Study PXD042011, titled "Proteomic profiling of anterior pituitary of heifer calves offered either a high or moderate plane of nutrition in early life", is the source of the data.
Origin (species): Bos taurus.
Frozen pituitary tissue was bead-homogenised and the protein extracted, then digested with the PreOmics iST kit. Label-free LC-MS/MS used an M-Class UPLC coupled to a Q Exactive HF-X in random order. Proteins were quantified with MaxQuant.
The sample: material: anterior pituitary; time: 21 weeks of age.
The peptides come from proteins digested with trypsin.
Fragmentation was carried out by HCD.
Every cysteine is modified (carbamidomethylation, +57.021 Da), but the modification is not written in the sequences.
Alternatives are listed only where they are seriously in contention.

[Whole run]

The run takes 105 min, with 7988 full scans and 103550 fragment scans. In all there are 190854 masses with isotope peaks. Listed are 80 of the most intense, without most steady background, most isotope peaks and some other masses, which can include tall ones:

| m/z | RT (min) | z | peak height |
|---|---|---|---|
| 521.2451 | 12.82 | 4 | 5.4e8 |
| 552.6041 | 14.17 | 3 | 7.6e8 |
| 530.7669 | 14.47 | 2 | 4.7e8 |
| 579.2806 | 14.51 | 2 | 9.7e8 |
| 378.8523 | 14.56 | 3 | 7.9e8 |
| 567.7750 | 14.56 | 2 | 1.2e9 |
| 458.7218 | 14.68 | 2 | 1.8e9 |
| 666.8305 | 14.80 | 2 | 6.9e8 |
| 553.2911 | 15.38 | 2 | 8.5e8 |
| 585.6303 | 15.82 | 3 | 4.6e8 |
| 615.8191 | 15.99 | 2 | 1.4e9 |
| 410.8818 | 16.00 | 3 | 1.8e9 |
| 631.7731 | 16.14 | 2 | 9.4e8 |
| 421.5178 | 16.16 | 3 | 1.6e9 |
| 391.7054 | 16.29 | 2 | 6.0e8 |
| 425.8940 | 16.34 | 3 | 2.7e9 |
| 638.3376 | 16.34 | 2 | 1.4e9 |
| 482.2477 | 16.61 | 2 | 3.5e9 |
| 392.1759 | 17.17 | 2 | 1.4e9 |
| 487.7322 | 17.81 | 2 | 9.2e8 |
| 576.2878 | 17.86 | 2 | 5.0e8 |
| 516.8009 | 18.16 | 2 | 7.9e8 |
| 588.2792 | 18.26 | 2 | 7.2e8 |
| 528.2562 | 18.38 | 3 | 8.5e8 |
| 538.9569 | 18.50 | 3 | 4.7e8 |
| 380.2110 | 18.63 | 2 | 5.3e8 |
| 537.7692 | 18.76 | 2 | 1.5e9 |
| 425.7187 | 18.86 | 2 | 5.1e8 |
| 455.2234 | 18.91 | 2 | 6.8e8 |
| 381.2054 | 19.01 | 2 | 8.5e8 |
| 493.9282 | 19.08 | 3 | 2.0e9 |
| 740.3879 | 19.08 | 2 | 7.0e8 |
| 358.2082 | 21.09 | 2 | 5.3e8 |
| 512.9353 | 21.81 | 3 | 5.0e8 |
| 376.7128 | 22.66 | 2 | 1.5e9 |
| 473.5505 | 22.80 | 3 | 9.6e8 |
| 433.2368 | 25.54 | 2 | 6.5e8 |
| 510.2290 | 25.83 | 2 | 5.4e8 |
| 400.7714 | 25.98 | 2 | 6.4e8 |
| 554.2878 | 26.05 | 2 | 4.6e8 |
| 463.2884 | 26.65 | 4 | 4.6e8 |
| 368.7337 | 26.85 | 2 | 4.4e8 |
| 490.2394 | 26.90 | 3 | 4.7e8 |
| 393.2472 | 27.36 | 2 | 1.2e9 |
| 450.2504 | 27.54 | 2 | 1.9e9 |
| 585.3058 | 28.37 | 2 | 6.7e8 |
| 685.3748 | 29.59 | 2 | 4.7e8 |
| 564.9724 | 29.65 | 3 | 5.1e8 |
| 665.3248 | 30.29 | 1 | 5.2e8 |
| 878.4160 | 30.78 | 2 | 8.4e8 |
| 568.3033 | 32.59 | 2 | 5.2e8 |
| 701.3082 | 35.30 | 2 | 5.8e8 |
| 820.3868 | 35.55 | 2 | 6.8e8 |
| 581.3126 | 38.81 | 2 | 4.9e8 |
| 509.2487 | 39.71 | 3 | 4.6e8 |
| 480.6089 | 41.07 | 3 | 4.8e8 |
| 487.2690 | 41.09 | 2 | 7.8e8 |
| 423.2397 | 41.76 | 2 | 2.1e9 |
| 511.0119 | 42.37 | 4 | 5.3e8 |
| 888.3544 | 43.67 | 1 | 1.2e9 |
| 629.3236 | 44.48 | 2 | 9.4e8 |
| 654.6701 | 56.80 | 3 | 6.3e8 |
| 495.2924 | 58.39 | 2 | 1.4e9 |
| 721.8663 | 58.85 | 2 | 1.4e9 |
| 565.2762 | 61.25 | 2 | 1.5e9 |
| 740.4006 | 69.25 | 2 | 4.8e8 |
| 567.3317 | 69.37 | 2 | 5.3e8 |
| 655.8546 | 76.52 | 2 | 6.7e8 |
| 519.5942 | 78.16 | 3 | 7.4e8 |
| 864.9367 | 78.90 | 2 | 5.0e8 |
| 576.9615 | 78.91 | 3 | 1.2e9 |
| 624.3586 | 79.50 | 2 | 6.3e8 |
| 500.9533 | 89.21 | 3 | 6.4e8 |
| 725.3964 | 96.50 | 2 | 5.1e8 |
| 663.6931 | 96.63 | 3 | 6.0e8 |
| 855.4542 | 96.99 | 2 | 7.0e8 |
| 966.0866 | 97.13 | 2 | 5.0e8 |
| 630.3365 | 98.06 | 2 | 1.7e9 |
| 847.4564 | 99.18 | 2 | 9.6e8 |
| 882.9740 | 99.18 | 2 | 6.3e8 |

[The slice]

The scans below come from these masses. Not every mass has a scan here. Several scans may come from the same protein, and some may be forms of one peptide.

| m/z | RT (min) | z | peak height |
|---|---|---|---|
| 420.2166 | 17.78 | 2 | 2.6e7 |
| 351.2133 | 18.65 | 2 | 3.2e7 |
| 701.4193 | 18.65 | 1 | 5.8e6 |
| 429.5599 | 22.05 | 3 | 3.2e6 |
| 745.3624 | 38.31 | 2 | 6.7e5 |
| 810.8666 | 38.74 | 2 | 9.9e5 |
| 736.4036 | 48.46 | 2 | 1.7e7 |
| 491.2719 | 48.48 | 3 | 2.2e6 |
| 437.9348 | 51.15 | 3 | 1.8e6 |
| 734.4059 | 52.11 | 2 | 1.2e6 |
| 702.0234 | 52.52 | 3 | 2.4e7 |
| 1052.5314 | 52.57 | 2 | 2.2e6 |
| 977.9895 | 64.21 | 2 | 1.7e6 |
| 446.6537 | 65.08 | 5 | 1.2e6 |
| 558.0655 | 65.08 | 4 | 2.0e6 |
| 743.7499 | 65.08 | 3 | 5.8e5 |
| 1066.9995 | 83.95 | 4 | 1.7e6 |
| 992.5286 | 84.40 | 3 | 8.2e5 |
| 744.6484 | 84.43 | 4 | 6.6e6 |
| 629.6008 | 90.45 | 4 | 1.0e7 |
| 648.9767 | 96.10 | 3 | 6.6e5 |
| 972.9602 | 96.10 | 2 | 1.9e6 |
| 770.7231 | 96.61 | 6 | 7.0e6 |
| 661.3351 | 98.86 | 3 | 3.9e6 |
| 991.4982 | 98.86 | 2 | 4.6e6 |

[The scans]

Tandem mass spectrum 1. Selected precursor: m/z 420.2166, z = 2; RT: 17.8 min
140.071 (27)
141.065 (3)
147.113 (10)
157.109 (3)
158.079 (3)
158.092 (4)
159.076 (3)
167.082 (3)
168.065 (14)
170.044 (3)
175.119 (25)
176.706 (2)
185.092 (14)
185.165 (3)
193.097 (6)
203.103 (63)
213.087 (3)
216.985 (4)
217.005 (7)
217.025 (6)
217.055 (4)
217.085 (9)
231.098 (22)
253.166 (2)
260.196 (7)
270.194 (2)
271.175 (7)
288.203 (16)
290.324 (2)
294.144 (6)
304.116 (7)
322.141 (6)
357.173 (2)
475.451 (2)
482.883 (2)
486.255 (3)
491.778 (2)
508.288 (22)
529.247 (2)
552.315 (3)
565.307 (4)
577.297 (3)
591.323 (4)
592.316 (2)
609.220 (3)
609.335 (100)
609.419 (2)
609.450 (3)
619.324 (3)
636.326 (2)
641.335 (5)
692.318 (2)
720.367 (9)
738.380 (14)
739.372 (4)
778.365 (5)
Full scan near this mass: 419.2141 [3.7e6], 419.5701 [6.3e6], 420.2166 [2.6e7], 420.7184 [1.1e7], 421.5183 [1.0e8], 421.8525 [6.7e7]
Ions assigned:
ion	m/z
y1 +K	147.113
y2 +L	260.196
y6	738.380
b2 +TD	217.085
y6-H2O	720.367
Top hit: TDHEPLK
Assignment confidence: 55%
Next best: something else [45%]

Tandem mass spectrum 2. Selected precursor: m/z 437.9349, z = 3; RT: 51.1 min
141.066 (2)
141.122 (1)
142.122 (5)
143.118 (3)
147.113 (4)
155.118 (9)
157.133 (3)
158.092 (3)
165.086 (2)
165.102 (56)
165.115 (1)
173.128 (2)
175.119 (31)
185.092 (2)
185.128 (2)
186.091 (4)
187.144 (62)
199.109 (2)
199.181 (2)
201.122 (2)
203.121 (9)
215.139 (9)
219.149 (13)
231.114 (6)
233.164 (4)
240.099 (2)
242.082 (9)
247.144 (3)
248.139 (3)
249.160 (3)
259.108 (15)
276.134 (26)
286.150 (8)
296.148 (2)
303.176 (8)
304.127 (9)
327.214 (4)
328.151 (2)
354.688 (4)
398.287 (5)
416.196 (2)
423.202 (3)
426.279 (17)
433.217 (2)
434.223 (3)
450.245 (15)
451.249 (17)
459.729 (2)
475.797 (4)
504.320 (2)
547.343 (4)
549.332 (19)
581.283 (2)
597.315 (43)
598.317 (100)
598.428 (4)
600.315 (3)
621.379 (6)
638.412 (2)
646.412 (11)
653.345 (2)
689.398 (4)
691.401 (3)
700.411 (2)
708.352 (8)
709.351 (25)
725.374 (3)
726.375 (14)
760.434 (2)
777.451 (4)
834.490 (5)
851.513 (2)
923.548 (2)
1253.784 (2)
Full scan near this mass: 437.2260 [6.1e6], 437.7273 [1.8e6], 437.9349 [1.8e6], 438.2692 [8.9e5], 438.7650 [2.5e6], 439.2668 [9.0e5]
Ions assigned:
ion	m/z
y1 +R	175.119
y5	638.412
y8 +GGV	851.513
y9²⁺ +V	475.797
y10²⁺ +F	549.332
b2 +TI	215.139
y1-NH3	158.092
y5-NH3	621.379
y8-NH3	834.490
a2	187.144
Top hit: TIFVGGVPRPLR
Assignment confidence: 90%
Next best: none in contention

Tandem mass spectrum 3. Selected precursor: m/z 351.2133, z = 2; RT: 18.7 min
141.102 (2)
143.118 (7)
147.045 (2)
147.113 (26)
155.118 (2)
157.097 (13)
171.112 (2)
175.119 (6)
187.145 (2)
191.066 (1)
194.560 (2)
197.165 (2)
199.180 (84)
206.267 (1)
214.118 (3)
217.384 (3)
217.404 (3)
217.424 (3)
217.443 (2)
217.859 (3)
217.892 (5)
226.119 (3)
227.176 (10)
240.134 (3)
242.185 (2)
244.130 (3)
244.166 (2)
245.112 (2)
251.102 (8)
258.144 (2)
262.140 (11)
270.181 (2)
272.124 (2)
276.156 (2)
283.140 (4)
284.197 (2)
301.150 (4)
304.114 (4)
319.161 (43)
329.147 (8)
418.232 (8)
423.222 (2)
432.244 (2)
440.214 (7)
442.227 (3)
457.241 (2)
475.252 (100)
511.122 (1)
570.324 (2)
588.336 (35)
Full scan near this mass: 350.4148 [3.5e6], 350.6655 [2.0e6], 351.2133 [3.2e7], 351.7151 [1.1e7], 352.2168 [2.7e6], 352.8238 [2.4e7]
Ions assigned:
ion	m/z
y1 +K	147.113
y2 +D	262.140
y3 +G	319.161
y4 +V	418.232
y5 +G	475.252
y6 +I	588.336
b2 +II	227.176
b3 +G	284.197
y2-H2O	244.130
y2-NH3	245.112
y3-H2O	301.150
y5-H2O	457.241
y6-H2O	570.324
a2	199.180
IG-CO internal	143.118
GV internal	157.097
IG internal	171.112
GVG internal	214.118
IGV internal	270.181
VGD internal	272.124
GVGD internal	329.147
Top hit: IIGVGDK
Assignment confidence: 99%
Next best: none in contention

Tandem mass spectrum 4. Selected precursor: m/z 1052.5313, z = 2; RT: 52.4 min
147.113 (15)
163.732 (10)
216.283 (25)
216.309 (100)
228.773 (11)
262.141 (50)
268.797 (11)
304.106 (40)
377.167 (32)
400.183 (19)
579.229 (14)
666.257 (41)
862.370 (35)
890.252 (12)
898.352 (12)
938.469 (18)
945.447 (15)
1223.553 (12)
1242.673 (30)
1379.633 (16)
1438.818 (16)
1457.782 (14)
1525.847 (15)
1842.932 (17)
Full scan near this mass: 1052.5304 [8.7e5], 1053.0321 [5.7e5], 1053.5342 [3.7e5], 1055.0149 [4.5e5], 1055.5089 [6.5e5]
Ions assigned:
ion	m/z
y1 +K	147.113
y2 +D	262.141
y3 +D	377.167
y5 +SD	579.229
y6 +S	666.257
y8 +PV	862.370
y11 +PYT	1223.553
y12 +R	1379.633
y17²⁺	938.469
b4	400.183
b11	1242.673
b13 +PV	1438.818
b14 +S	1525.847
b17 +SDD	1842.932
Top hit: IDGNLVIRPYTPVSSDDDK
Assignment confidence: 99%
Next best: none in contention

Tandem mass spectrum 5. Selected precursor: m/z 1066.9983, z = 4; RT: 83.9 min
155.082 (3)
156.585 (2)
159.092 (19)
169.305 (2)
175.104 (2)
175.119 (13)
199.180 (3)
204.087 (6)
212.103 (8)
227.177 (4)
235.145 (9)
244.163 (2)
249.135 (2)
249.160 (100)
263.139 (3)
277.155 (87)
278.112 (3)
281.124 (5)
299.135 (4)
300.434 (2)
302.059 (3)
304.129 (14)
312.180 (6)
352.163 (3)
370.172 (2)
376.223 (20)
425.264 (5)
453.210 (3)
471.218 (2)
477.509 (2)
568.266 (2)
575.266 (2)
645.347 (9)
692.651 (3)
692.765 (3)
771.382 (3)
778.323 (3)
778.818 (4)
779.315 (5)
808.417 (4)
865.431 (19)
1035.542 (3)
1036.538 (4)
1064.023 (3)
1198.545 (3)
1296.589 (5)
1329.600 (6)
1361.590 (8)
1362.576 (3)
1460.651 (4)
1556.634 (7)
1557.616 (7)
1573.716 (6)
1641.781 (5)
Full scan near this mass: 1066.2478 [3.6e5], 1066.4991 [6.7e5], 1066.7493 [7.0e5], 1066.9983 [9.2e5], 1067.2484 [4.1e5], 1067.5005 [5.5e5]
Ions assigned:
ion	m/z
y1 +R	175.119
y2 +H	312.180
y3 +L	425.264
y5 +GY	645.347
y6 +Y	808.417
y7 +G	865.431
y9 +GI	1035.542
immonium W	159.092
y9 isotope	1036.538
Top hit: LMVYNSESDSCREVTVTPNAAWGGEGSLGCGIGYGYLHR as its M+2 isotope
Assignment confidence: 50%
Next best: something else [50%]

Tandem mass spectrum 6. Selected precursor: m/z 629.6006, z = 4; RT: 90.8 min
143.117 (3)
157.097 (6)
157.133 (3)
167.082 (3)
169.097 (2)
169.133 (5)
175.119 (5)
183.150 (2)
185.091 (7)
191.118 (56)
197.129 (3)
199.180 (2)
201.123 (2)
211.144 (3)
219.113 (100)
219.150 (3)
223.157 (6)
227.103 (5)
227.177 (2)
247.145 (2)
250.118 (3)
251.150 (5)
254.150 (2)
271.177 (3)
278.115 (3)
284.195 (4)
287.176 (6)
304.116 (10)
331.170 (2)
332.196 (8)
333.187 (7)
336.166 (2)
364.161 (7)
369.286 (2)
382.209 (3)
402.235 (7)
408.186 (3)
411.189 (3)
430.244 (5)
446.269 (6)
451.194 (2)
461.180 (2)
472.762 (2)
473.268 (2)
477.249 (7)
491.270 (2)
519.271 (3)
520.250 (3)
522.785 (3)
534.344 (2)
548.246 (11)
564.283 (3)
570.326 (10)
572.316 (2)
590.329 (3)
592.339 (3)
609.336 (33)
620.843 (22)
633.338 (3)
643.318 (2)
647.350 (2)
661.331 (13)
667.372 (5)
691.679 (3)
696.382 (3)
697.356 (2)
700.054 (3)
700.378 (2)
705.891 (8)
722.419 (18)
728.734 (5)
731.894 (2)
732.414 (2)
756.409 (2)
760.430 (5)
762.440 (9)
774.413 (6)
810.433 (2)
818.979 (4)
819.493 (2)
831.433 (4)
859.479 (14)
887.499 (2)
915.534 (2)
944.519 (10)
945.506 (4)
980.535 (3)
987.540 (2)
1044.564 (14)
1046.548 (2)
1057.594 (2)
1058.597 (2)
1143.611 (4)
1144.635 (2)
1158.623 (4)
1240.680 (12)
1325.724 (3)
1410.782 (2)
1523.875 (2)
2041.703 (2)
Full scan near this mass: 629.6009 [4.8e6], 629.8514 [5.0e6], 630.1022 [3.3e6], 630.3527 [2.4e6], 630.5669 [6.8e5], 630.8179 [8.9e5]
Ions assigned:
ion	m/z
y1 +R	175.119
y3 +SA	333.187
y4 +L	446.269
y5 +Y	609.336
y6 +I	722.419
y7 +H	859.479
y7²⁺	430.244
y8 +Q	987.540
y9 +G	1044.564
y9²⁺	522.785
y10 +V	1143.611
y10²⁺	572.316
y11 +P	1240.680
y11²⁺	620.843
y13 +GL	1410.782
y13²⁺	705.891
y14 +L	1523.875
y14²⁺	762.440
y15²⁺ +I	818.979
y16²⁺ +H	887.499
y18³⁺ +PE	667.372
y19³⁺ +S	696.382
y20³⁺ +P	728.734
b2 +FA	219.113
b3 +L	332.196
b18-NH3²⁺	945.506
a2	191.118
VG internal	157.097
PS-H2O internal	167.082
PV-CO internal	169.133
LP-CO internal	183.150
PS internal	185.091
PV internal	197.129
IL-CO internal	199.180
LS internal	201.123
LP internal	211.144
HI-CO internal	223.157
PE internal	227.103
IL internal	227.177
HI internal	251.150
PVG internal	254.150
ILG internal	284.195
PEH internal	364.161
PVGQ internal	382.209
PSPE internal	411.189
SPEH internal	451.194
PSPEH internal	548.246
PEHIL internal	590.329
PEHILG internal	647.350
PSPEHI internal	661.331
Top hit: FALPSPEHILGLPVGQHIYLSAR
Assignment confidence: 99%
Next best: none in contention

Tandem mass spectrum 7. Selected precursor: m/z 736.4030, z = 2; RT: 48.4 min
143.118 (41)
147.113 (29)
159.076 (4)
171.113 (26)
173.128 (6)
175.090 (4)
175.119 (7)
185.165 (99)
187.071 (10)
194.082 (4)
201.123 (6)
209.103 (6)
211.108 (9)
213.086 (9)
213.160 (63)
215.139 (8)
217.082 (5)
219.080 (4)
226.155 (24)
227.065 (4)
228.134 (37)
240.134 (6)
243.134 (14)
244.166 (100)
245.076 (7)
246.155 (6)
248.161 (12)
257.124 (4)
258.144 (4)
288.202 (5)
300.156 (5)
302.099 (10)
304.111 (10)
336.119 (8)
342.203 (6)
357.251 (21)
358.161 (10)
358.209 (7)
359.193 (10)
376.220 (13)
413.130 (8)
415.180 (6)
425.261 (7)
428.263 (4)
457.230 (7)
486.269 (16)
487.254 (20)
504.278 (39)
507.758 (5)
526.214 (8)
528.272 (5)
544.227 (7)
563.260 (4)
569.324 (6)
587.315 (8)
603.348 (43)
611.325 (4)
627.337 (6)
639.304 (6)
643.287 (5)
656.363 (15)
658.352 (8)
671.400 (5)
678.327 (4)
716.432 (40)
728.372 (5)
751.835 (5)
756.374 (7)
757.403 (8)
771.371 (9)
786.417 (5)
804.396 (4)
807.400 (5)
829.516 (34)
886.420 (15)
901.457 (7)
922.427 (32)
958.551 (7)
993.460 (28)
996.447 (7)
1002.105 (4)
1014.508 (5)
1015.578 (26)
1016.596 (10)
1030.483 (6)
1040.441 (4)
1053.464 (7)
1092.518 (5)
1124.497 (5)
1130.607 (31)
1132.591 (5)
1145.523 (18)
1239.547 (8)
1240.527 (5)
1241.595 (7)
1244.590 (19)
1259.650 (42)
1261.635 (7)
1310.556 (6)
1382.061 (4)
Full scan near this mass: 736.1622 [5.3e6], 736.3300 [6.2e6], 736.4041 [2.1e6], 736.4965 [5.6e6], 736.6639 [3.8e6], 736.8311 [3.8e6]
Ions assigned:
ion	m/z
y1 +K	147.113
y2 +T	248.161
y3 +Q	376.220
y4 +Q	504.278
y5 +V	603.348
y6 +L	716.432
y7 +L	829.516
y8 +E	958.551
y9 +G	1015.578
y10 +D	1130.607
y11 +E	1259.650
b2 +VL	213.160
b3 +E	342.203
b4 +D	457.230
b7 +GEL	756.374
y3-H2O	358.209
y3-NH3	359.193
y4-H2O	486.269
y4-NH3	487.254
a2	185.165
GE-CO internal	159.076
GE internal	187.071
LE-CO internal	215.139
ED-CO internal	217.082
ED-H2O internal	227.065
VQ internal	228.134
LE internal	243.134
ED internal	245.076
QQ internal	257.124
GEL internal	300.156
EDG internal	302.099
LED internal	358.161
LEDG internal	415.180
Top hit: VLEDGELLVQQTK
Assignment confidence: 99%
Next best: none in contention

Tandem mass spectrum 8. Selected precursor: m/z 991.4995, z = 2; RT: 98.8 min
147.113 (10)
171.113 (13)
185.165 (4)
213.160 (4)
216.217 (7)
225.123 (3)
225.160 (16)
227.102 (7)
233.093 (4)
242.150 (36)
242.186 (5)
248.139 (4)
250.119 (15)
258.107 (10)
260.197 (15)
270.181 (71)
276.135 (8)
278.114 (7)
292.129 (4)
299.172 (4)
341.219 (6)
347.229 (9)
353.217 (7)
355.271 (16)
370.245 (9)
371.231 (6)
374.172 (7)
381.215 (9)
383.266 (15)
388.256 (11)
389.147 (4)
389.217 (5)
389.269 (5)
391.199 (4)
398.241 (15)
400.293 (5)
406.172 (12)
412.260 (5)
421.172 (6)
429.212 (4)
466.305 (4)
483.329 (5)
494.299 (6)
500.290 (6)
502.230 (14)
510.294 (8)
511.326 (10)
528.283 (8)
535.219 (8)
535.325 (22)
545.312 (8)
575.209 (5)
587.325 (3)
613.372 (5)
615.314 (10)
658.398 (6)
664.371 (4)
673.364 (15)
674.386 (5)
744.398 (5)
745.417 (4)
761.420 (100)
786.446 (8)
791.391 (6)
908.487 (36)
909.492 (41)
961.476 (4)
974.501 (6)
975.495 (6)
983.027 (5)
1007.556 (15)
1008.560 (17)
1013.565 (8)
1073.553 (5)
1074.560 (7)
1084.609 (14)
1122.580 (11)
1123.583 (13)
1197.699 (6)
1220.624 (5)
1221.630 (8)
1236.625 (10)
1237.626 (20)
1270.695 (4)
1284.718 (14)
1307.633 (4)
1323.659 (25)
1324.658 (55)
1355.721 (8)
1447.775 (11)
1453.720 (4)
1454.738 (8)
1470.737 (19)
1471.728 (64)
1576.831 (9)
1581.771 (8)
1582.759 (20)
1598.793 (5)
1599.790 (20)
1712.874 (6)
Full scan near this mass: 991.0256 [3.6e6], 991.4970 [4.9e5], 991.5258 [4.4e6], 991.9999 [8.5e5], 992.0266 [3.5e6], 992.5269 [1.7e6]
Ions assigned:
ion	m/z
y1 +K	147.113
y2 +L	260.197
y3 +S	347.229
y4 +Y	510.294
y5 +Y	673.364
y6 +I	786.446
y8 +NI	1013.565
y9 +A	1084.609
y10 +L	1197.699
y11 +S	1284.718
y12 +Y	1447.775
y13 +E	1576.831
b2 +NY	278.114
b3 +Q	406.172
b4 +E	535.219
y2-H2O	242.186
b3-NH3	389.147
a2	250.119
Top hit: NYQEYSLANIIYYSLK
Assignment confidence: 90%
Next best: none in contention
Likely co-fragmented peptide: IGVLQFSNDVFPEFQLK/2 at m/z 991.02, with b2 171.113, b3 270.181, b4 383.266, y3 388.256, b5 511.326, y4 535.325, y5 664.371, y6 761.420, y7 908.487, b9 974.501, y8 1007.556, y9 1122.580, y10 1236.625, y11 1323.659, y12 1470.737, y13 1598.793

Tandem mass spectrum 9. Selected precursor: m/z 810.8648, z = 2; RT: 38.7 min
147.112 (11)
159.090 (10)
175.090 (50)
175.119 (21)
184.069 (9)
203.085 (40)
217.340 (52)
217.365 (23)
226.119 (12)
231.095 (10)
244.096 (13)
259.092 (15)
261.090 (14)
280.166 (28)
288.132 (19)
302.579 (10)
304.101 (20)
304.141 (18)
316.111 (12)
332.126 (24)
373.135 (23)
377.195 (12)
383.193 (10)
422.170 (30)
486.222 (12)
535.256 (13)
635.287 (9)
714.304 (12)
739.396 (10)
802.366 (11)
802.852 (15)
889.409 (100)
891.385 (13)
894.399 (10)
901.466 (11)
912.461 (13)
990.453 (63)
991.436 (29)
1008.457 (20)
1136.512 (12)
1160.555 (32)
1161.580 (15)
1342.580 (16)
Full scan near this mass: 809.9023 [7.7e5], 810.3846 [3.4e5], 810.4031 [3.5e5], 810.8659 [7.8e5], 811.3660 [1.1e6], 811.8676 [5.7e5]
Ions assigned:
ion	m/z
y1 +K	147.112
y3 +CD	422.170
y4 +I	535.256
y7 +PQE	889.409
y8 +T	990.453
y10 +GL	1160.555
b2 +AM	203.085
b3 +E	332.126
b7-H2O	714.304
b12-NH3	1342.580
a2	175.090
PQ internal	226.119
EE-CO internal	231.095
EE internal	259.092
ME internal	261.090
EEG internal	316.111
Top hit: AMEEGLTPQEICDK
Assignment confidence: 99%
Next best: none in contention

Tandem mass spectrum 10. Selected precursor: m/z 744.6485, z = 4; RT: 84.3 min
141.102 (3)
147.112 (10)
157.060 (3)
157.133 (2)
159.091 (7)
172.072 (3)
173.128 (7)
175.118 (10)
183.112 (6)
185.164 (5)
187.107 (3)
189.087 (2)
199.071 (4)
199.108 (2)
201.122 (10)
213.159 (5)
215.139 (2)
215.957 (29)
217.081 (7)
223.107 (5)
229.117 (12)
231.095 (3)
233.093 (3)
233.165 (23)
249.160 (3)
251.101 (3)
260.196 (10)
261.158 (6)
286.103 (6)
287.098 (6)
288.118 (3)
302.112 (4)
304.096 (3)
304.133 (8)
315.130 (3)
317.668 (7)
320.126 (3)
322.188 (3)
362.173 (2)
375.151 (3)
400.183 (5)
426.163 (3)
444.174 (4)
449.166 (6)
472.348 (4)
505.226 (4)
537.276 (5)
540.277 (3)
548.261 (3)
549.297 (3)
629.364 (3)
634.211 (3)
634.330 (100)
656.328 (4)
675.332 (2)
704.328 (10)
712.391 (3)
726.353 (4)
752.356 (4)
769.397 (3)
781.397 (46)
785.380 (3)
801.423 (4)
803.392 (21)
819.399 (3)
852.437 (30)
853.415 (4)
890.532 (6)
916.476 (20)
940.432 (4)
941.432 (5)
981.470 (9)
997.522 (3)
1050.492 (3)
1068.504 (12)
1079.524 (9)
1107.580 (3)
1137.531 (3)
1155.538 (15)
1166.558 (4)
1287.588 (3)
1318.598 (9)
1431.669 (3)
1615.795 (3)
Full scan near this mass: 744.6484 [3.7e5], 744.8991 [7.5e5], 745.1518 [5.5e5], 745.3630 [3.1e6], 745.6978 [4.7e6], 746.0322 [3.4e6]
Ions assigned:
ion	m/z
y1 +K	147.112
y2 +I	260.196
y4 +LV	472.348
y8	890.532
b2 +ID	229.117
b4 +GN	400.183
a2	201.122
Top hit: IDGNLVIRPYTPVSSDDDKGFVDLVIK
Assignment confidence: 90%
Next best: none in contention

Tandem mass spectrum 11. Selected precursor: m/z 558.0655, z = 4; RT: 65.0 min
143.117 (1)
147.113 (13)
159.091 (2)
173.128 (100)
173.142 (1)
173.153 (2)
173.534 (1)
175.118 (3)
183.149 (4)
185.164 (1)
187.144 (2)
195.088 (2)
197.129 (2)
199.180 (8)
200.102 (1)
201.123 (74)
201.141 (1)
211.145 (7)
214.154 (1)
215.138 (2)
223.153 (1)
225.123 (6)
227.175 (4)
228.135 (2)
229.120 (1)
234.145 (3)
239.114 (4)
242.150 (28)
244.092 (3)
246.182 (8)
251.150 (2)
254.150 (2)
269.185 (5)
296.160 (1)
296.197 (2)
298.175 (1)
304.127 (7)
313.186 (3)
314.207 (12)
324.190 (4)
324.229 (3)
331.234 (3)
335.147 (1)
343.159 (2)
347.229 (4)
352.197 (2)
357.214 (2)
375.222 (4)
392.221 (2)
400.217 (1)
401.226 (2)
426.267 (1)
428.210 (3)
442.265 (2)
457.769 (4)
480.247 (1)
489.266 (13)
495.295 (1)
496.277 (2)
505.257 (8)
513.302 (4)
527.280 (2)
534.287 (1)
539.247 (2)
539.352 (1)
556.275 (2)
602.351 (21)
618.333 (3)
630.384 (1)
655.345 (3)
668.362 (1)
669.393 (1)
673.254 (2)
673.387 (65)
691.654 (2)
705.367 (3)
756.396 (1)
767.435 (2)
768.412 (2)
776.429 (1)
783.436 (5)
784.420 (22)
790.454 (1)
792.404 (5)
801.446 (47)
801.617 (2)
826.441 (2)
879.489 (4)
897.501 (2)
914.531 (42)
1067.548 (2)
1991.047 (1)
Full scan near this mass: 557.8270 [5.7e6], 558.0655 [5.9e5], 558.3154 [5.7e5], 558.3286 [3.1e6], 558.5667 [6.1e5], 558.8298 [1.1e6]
Ions assigned:
ion	m/z
y1 +K	147.113
y5	630.384
y6 +H	767.435
y8 +HY	1067.548
y8²⁺	534.287
y13²⁺	826.441
y16³⁺ +THI	668.362
b2 +LL	227.175
y6-H2O²⁺	375.222
a2	199.180
Top hit: LLTHITLELQHYHQLLEK
Assignment confidence: 90%
Next best: none in contention

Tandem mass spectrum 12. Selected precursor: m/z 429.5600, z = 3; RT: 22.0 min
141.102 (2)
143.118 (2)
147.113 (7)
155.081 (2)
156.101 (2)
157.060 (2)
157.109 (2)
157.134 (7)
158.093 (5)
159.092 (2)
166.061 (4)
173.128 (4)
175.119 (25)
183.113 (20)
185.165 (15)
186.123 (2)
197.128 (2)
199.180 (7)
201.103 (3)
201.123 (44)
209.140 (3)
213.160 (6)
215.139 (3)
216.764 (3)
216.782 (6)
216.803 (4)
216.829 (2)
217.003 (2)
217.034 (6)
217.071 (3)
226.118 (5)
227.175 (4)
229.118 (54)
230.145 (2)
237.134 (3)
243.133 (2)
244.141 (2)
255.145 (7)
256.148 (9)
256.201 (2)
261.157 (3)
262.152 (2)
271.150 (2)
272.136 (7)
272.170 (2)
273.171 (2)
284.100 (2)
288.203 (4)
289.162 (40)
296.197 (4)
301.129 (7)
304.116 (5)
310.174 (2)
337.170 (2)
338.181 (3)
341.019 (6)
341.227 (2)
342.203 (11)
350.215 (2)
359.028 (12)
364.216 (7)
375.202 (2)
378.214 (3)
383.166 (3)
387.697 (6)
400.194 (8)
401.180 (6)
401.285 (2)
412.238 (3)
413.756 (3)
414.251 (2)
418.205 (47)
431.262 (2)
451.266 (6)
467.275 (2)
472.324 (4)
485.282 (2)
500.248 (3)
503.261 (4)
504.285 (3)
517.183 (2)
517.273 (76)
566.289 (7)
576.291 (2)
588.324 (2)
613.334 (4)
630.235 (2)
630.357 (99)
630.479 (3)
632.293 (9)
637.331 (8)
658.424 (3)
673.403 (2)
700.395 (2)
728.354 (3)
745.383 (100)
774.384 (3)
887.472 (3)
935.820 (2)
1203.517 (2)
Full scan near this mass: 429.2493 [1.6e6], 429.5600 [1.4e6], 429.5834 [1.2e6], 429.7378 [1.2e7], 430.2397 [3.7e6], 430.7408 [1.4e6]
Ions assigned:
ion	m/z
y1 +R	175.119
y2 +Y	338.181
y3 +I	451.266
y4 +D	566.289
y5 +A	637.331
y6 +H	774.384
y6²⁺	387.697
y7 +I	887.472
y9³⁺ +HV	375.202
b2 +YH	301.129
b3 +V	400.194
y1-H2O	157.109
y1-NH3	158.093
Top hit: YHVIHADIYR
Assignment confidence: 90%
Next best: none in contention
Likely co-fragmented peptide: IDIVENR/2 at m/z 429.74, with b2 229.118, y2 289.162, b3 342.203, y3 418.205, y4 517.273, y5 630.357, y6 745.383

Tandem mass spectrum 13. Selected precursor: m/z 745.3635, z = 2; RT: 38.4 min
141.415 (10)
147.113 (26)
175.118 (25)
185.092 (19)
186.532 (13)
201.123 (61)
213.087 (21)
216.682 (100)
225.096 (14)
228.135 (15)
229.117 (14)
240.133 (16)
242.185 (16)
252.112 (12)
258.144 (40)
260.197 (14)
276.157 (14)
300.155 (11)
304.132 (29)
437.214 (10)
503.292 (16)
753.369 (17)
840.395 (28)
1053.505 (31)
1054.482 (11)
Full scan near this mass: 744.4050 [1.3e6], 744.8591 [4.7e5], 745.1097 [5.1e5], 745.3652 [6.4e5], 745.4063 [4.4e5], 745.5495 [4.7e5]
Ions assigned:
ion	m/z
y1 +R	175.118
y6	753.369
y7 +S	840.395
y9 +NV	1053.505
b2 +DL	229.117
b3 +A	300.155
b4 +H	437.214
b10	1054.482
a2	201.123
Top hit: DLAHNVSPGYNFR
Assignment confidence: 99%
Next best: none in contention

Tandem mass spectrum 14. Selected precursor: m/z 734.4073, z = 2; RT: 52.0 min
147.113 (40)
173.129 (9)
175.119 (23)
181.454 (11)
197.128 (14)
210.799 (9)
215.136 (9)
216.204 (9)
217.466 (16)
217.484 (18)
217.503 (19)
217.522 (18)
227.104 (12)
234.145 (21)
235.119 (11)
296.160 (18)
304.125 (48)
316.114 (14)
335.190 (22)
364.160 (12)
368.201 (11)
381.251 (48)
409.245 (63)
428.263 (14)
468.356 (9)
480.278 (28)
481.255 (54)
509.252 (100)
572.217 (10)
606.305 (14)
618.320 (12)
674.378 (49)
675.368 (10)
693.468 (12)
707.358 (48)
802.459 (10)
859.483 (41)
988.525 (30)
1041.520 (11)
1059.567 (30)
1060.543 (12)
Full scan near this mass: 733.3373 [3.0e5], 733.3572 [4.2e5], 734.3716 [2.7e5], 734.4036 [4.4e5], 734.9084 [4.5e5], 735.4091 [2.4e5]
Ions assigned:
ion	m/z
y1 +K	147.113
y2 +S	234.145
y3 +T	335.190
y6 +PLE	674.378
y7 +K	802.459
y8 +G	859.483
y9 +E	988.525
y10 +A	1059.567
b3 +(pyro)-QLA	296.160
b4 +L	409.245
b5 +A	480.278
a2	197.128
a4	381.251
Top hit: (pyro)-QLALAEGKPLETSK
Assignment confidence: 99%
Next best: none in contention

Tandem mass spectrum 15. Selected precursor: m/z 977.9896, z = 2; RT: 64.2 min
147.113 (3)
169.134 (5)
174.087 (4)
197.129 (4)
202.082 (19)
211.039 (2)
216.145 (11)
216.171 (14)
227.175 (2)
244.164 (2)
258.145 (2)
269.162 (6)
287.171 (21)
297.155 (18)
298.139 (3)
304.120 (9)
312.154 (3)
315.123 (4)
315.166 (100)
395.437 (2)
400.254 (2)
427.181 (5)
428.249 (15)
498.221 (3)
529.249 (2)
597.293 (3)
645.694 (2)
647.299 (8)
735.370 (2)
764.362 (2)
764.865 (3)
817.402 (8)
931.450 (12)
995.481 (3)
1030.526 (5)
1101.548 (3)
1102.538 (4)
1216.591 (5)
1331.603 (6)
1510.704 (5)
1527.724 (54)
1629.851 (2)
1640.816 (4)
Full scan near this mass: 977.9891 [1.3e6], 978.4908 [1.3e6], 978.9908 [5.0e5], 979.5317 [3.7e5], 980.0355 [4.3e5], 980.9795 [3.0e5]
Ions assigned:
ion	m/z
y1 +K	147.113
y5	647.299
y7 +GL	817.402
y8 +N	931.450
y9 +V	1030.526
y10 +A	1101.548
y11 +D	1216.591
y12 +D	1331.603
y14 +PV	1527.724
y14²⁺	764.362
y15 +L	1640.816
b2 +NS	202.082
b3 +L	315.166
b4 +L	428.249
y2-NH3	258.145
y14-NH3	1510.704
b3-H2O	297.155
b3-NH3	298.139
a2	174.087
a3	287.171
a4	400.254
PV-CO internal	169.134
PV internal	197.129
LL internal	227.175
PVD internal	312.154
PVDD internal	427.181
PVDDA internal	498.221
y14²⁺ isotope	764.865
Top hit: NSLLPVDDAVNGLNEEQK
Assignment confidence: 99%
Next best: none in contention

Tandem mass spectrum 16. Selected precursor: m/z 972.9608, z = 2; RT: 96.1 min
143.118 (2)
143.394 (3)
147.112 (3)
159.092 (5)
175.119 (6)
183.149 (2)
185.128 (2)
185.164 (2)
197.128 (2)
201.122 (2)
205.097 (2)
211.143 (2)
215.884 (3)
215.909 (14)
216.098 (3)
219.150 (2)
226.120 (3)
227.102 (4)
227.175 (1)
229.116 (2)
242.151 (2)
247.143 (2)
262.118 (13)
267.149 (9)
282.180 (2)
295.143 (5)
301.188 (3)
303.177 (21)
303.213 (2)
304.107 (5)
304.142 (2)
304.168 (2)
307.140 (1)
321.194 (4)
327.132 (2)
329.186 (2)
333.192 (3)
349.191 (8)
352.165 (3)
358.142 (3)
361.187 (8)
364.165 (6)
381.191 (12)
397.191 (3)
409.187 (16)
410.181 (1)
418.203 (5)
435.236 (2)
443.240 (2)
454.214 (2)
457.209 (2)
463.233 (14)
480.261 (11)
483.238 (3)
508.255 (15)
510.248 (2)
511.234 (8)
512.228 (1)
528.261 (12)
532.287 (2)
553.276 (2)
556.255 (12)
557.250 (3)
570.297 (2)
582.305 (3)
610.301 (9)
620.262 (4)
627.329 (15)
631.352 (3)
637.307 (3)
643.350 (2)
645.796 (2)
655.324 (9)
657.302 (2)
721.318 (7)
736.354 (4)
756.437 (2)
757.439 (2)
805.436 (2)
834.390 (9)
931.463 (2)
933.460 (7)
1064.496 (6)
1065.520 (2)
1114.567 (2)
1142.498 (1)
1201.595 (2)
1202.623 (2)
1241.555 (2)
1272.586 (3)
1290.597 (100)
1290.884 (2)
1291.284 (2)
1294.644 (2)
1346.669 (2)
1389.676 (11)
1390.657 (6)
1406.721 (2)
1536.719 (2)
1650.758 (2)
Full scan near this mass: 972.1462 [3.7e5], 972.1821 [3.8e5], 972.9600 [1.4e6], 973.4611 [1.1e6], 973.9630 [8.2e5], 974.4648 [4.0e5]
Ions assigned:
ion	m/z
y1 +R	175.119
y2 +Q	303.177
y3 +D	418.203
y5 +SD	620.262
y6 +T	721.318
y7 +L	834.390
y8 +V	933.460
y9 +M	1064.496
y11 +PE	1290.597
y11²⁺	645.796
y12 +V	1389.676
y13 +F	1536.719
y15 +GG	1650.758
b2 +FF	295.143
b3 +G	352.165
b4 +G	409.187
b5 +F	556.255
b6 +V	655.324
y11-H2O	1272.586
b6-H2O	637.307
a2	267.149
a4	381.191
a5	528.261
a6	627.329
VP internal	197.128
FG internal	205.097
FV-CO internal	219.150
PE internal	227.102
FV internal	247.143
FGG internal	262.118
PEM internal	358.142
GGFV internal	361.187
VPEM internal	457.209
PEMVL internal	570.297
Top hit: FFGGFVPEMVLTSDDQR
Assignment confidence: 99%
Next best: none in contention

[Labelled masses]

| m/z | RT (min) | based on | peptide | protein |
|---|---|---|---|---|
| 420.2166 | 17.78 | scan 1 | TDHEPLK (uncertain) | CPEB3, if the peptide is right |
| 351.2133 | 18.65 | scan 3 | IIGVGDK | ATP5F1C |
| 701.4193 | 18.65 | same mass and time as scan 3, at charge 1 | IIGVGDK | ATP5F1C |
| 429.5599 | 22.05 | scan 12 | YHVIHADIYR | MARS1 |
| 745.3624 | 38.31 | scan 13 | DLAHNVSPGYNFR | P2RX4 |
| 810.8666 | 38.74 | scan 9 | AMEEGLTPQEICDK | MARS1 |
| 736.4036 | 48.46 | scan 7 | VLEDGELLVQQTK | NSF |
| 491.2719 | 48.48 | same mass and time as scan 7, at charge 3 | VLEDGELLVQQTK | NSF |
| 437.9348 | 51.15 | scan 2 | TIFVGGVPRPLR | CPEB3 |
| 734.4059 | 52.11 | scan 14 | (pyro)-QLALAEGKPLETSK | MARS1 |
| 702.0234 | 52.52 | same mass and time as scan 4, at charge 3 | IDGNLVIRPYTPVSSDDDK | CYB5R3 |
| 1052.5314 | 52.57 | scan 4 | IDGNLVIRPYTPVSSDDDK | CYB5R3 |
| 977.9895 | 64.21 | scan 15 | NSLLPVDDAVNGLNEEQK | IVD |
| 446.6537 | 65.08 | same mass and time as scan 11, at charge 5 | LLTHITLELQHYHQLLEK | MARS1 |
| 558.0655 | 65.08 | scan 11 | LLTHITLELQHYHQLLEK | MARS1 |
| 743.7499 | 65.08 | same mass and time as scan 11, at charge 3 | LLTHITLELQHYHQLLEK | MARS1 |
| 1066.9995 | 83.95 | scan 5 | LMVYNSESDSCREVTVTPNAAWGGEGSLGCGIGYGYLHR as its M+2 isotope (uncertain) | GORASP1, if the peptide is right |
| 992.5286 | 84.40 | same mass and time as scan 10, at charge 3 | IDGNLVIRPYTPVSSDDDKGFVDLVIK | CYB5R3 |
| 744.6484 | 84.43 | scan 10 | IDGNLVIRPYTPVSSDDDKGFVDLVIK | CYB5R3 |
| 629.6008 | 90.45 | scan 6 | FALPSPEHILGLPVGQHIYLSAR | CYB5R3 |
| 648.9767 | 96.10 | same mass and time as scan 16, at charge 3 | FFGGFVPEMVLTSDDQR | MARS1 |
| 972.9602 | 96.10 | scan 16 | FFGGFVPEMVLTSDDQR | MARS1 |
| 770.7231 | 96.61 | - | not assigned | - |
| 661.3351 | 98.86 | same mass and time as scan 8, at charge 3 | NYQEYSLANIIYYSLK | ATP5F1C |
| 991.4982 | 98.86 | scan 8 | NYQEYSLANIIYYSLK | ATP5F1C |

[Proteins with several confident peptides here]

- Scans 3 and 8: 2 peptides of ATP synthase F(1) complex subunit gamma, mitochondrial (ATP5F1C, P05631). These scans cover residues 130-136 and 228-243 of its 298 residues.
- Scans 4, 6 and 10: 3 peptides of NADH-cytochrome b5 reductase 3 (CYB5R3, P07514). These scans cover residues 62-111 of its 301 residues.
- Scans 9, 11, 12, 14 and 16: 5 peptides of Methionine--tRNA ligase, cytoplasmic (MARS1, Q2T9L8). These scans cover residues 322-345, 664-698 and 880-893 of its 898 residues.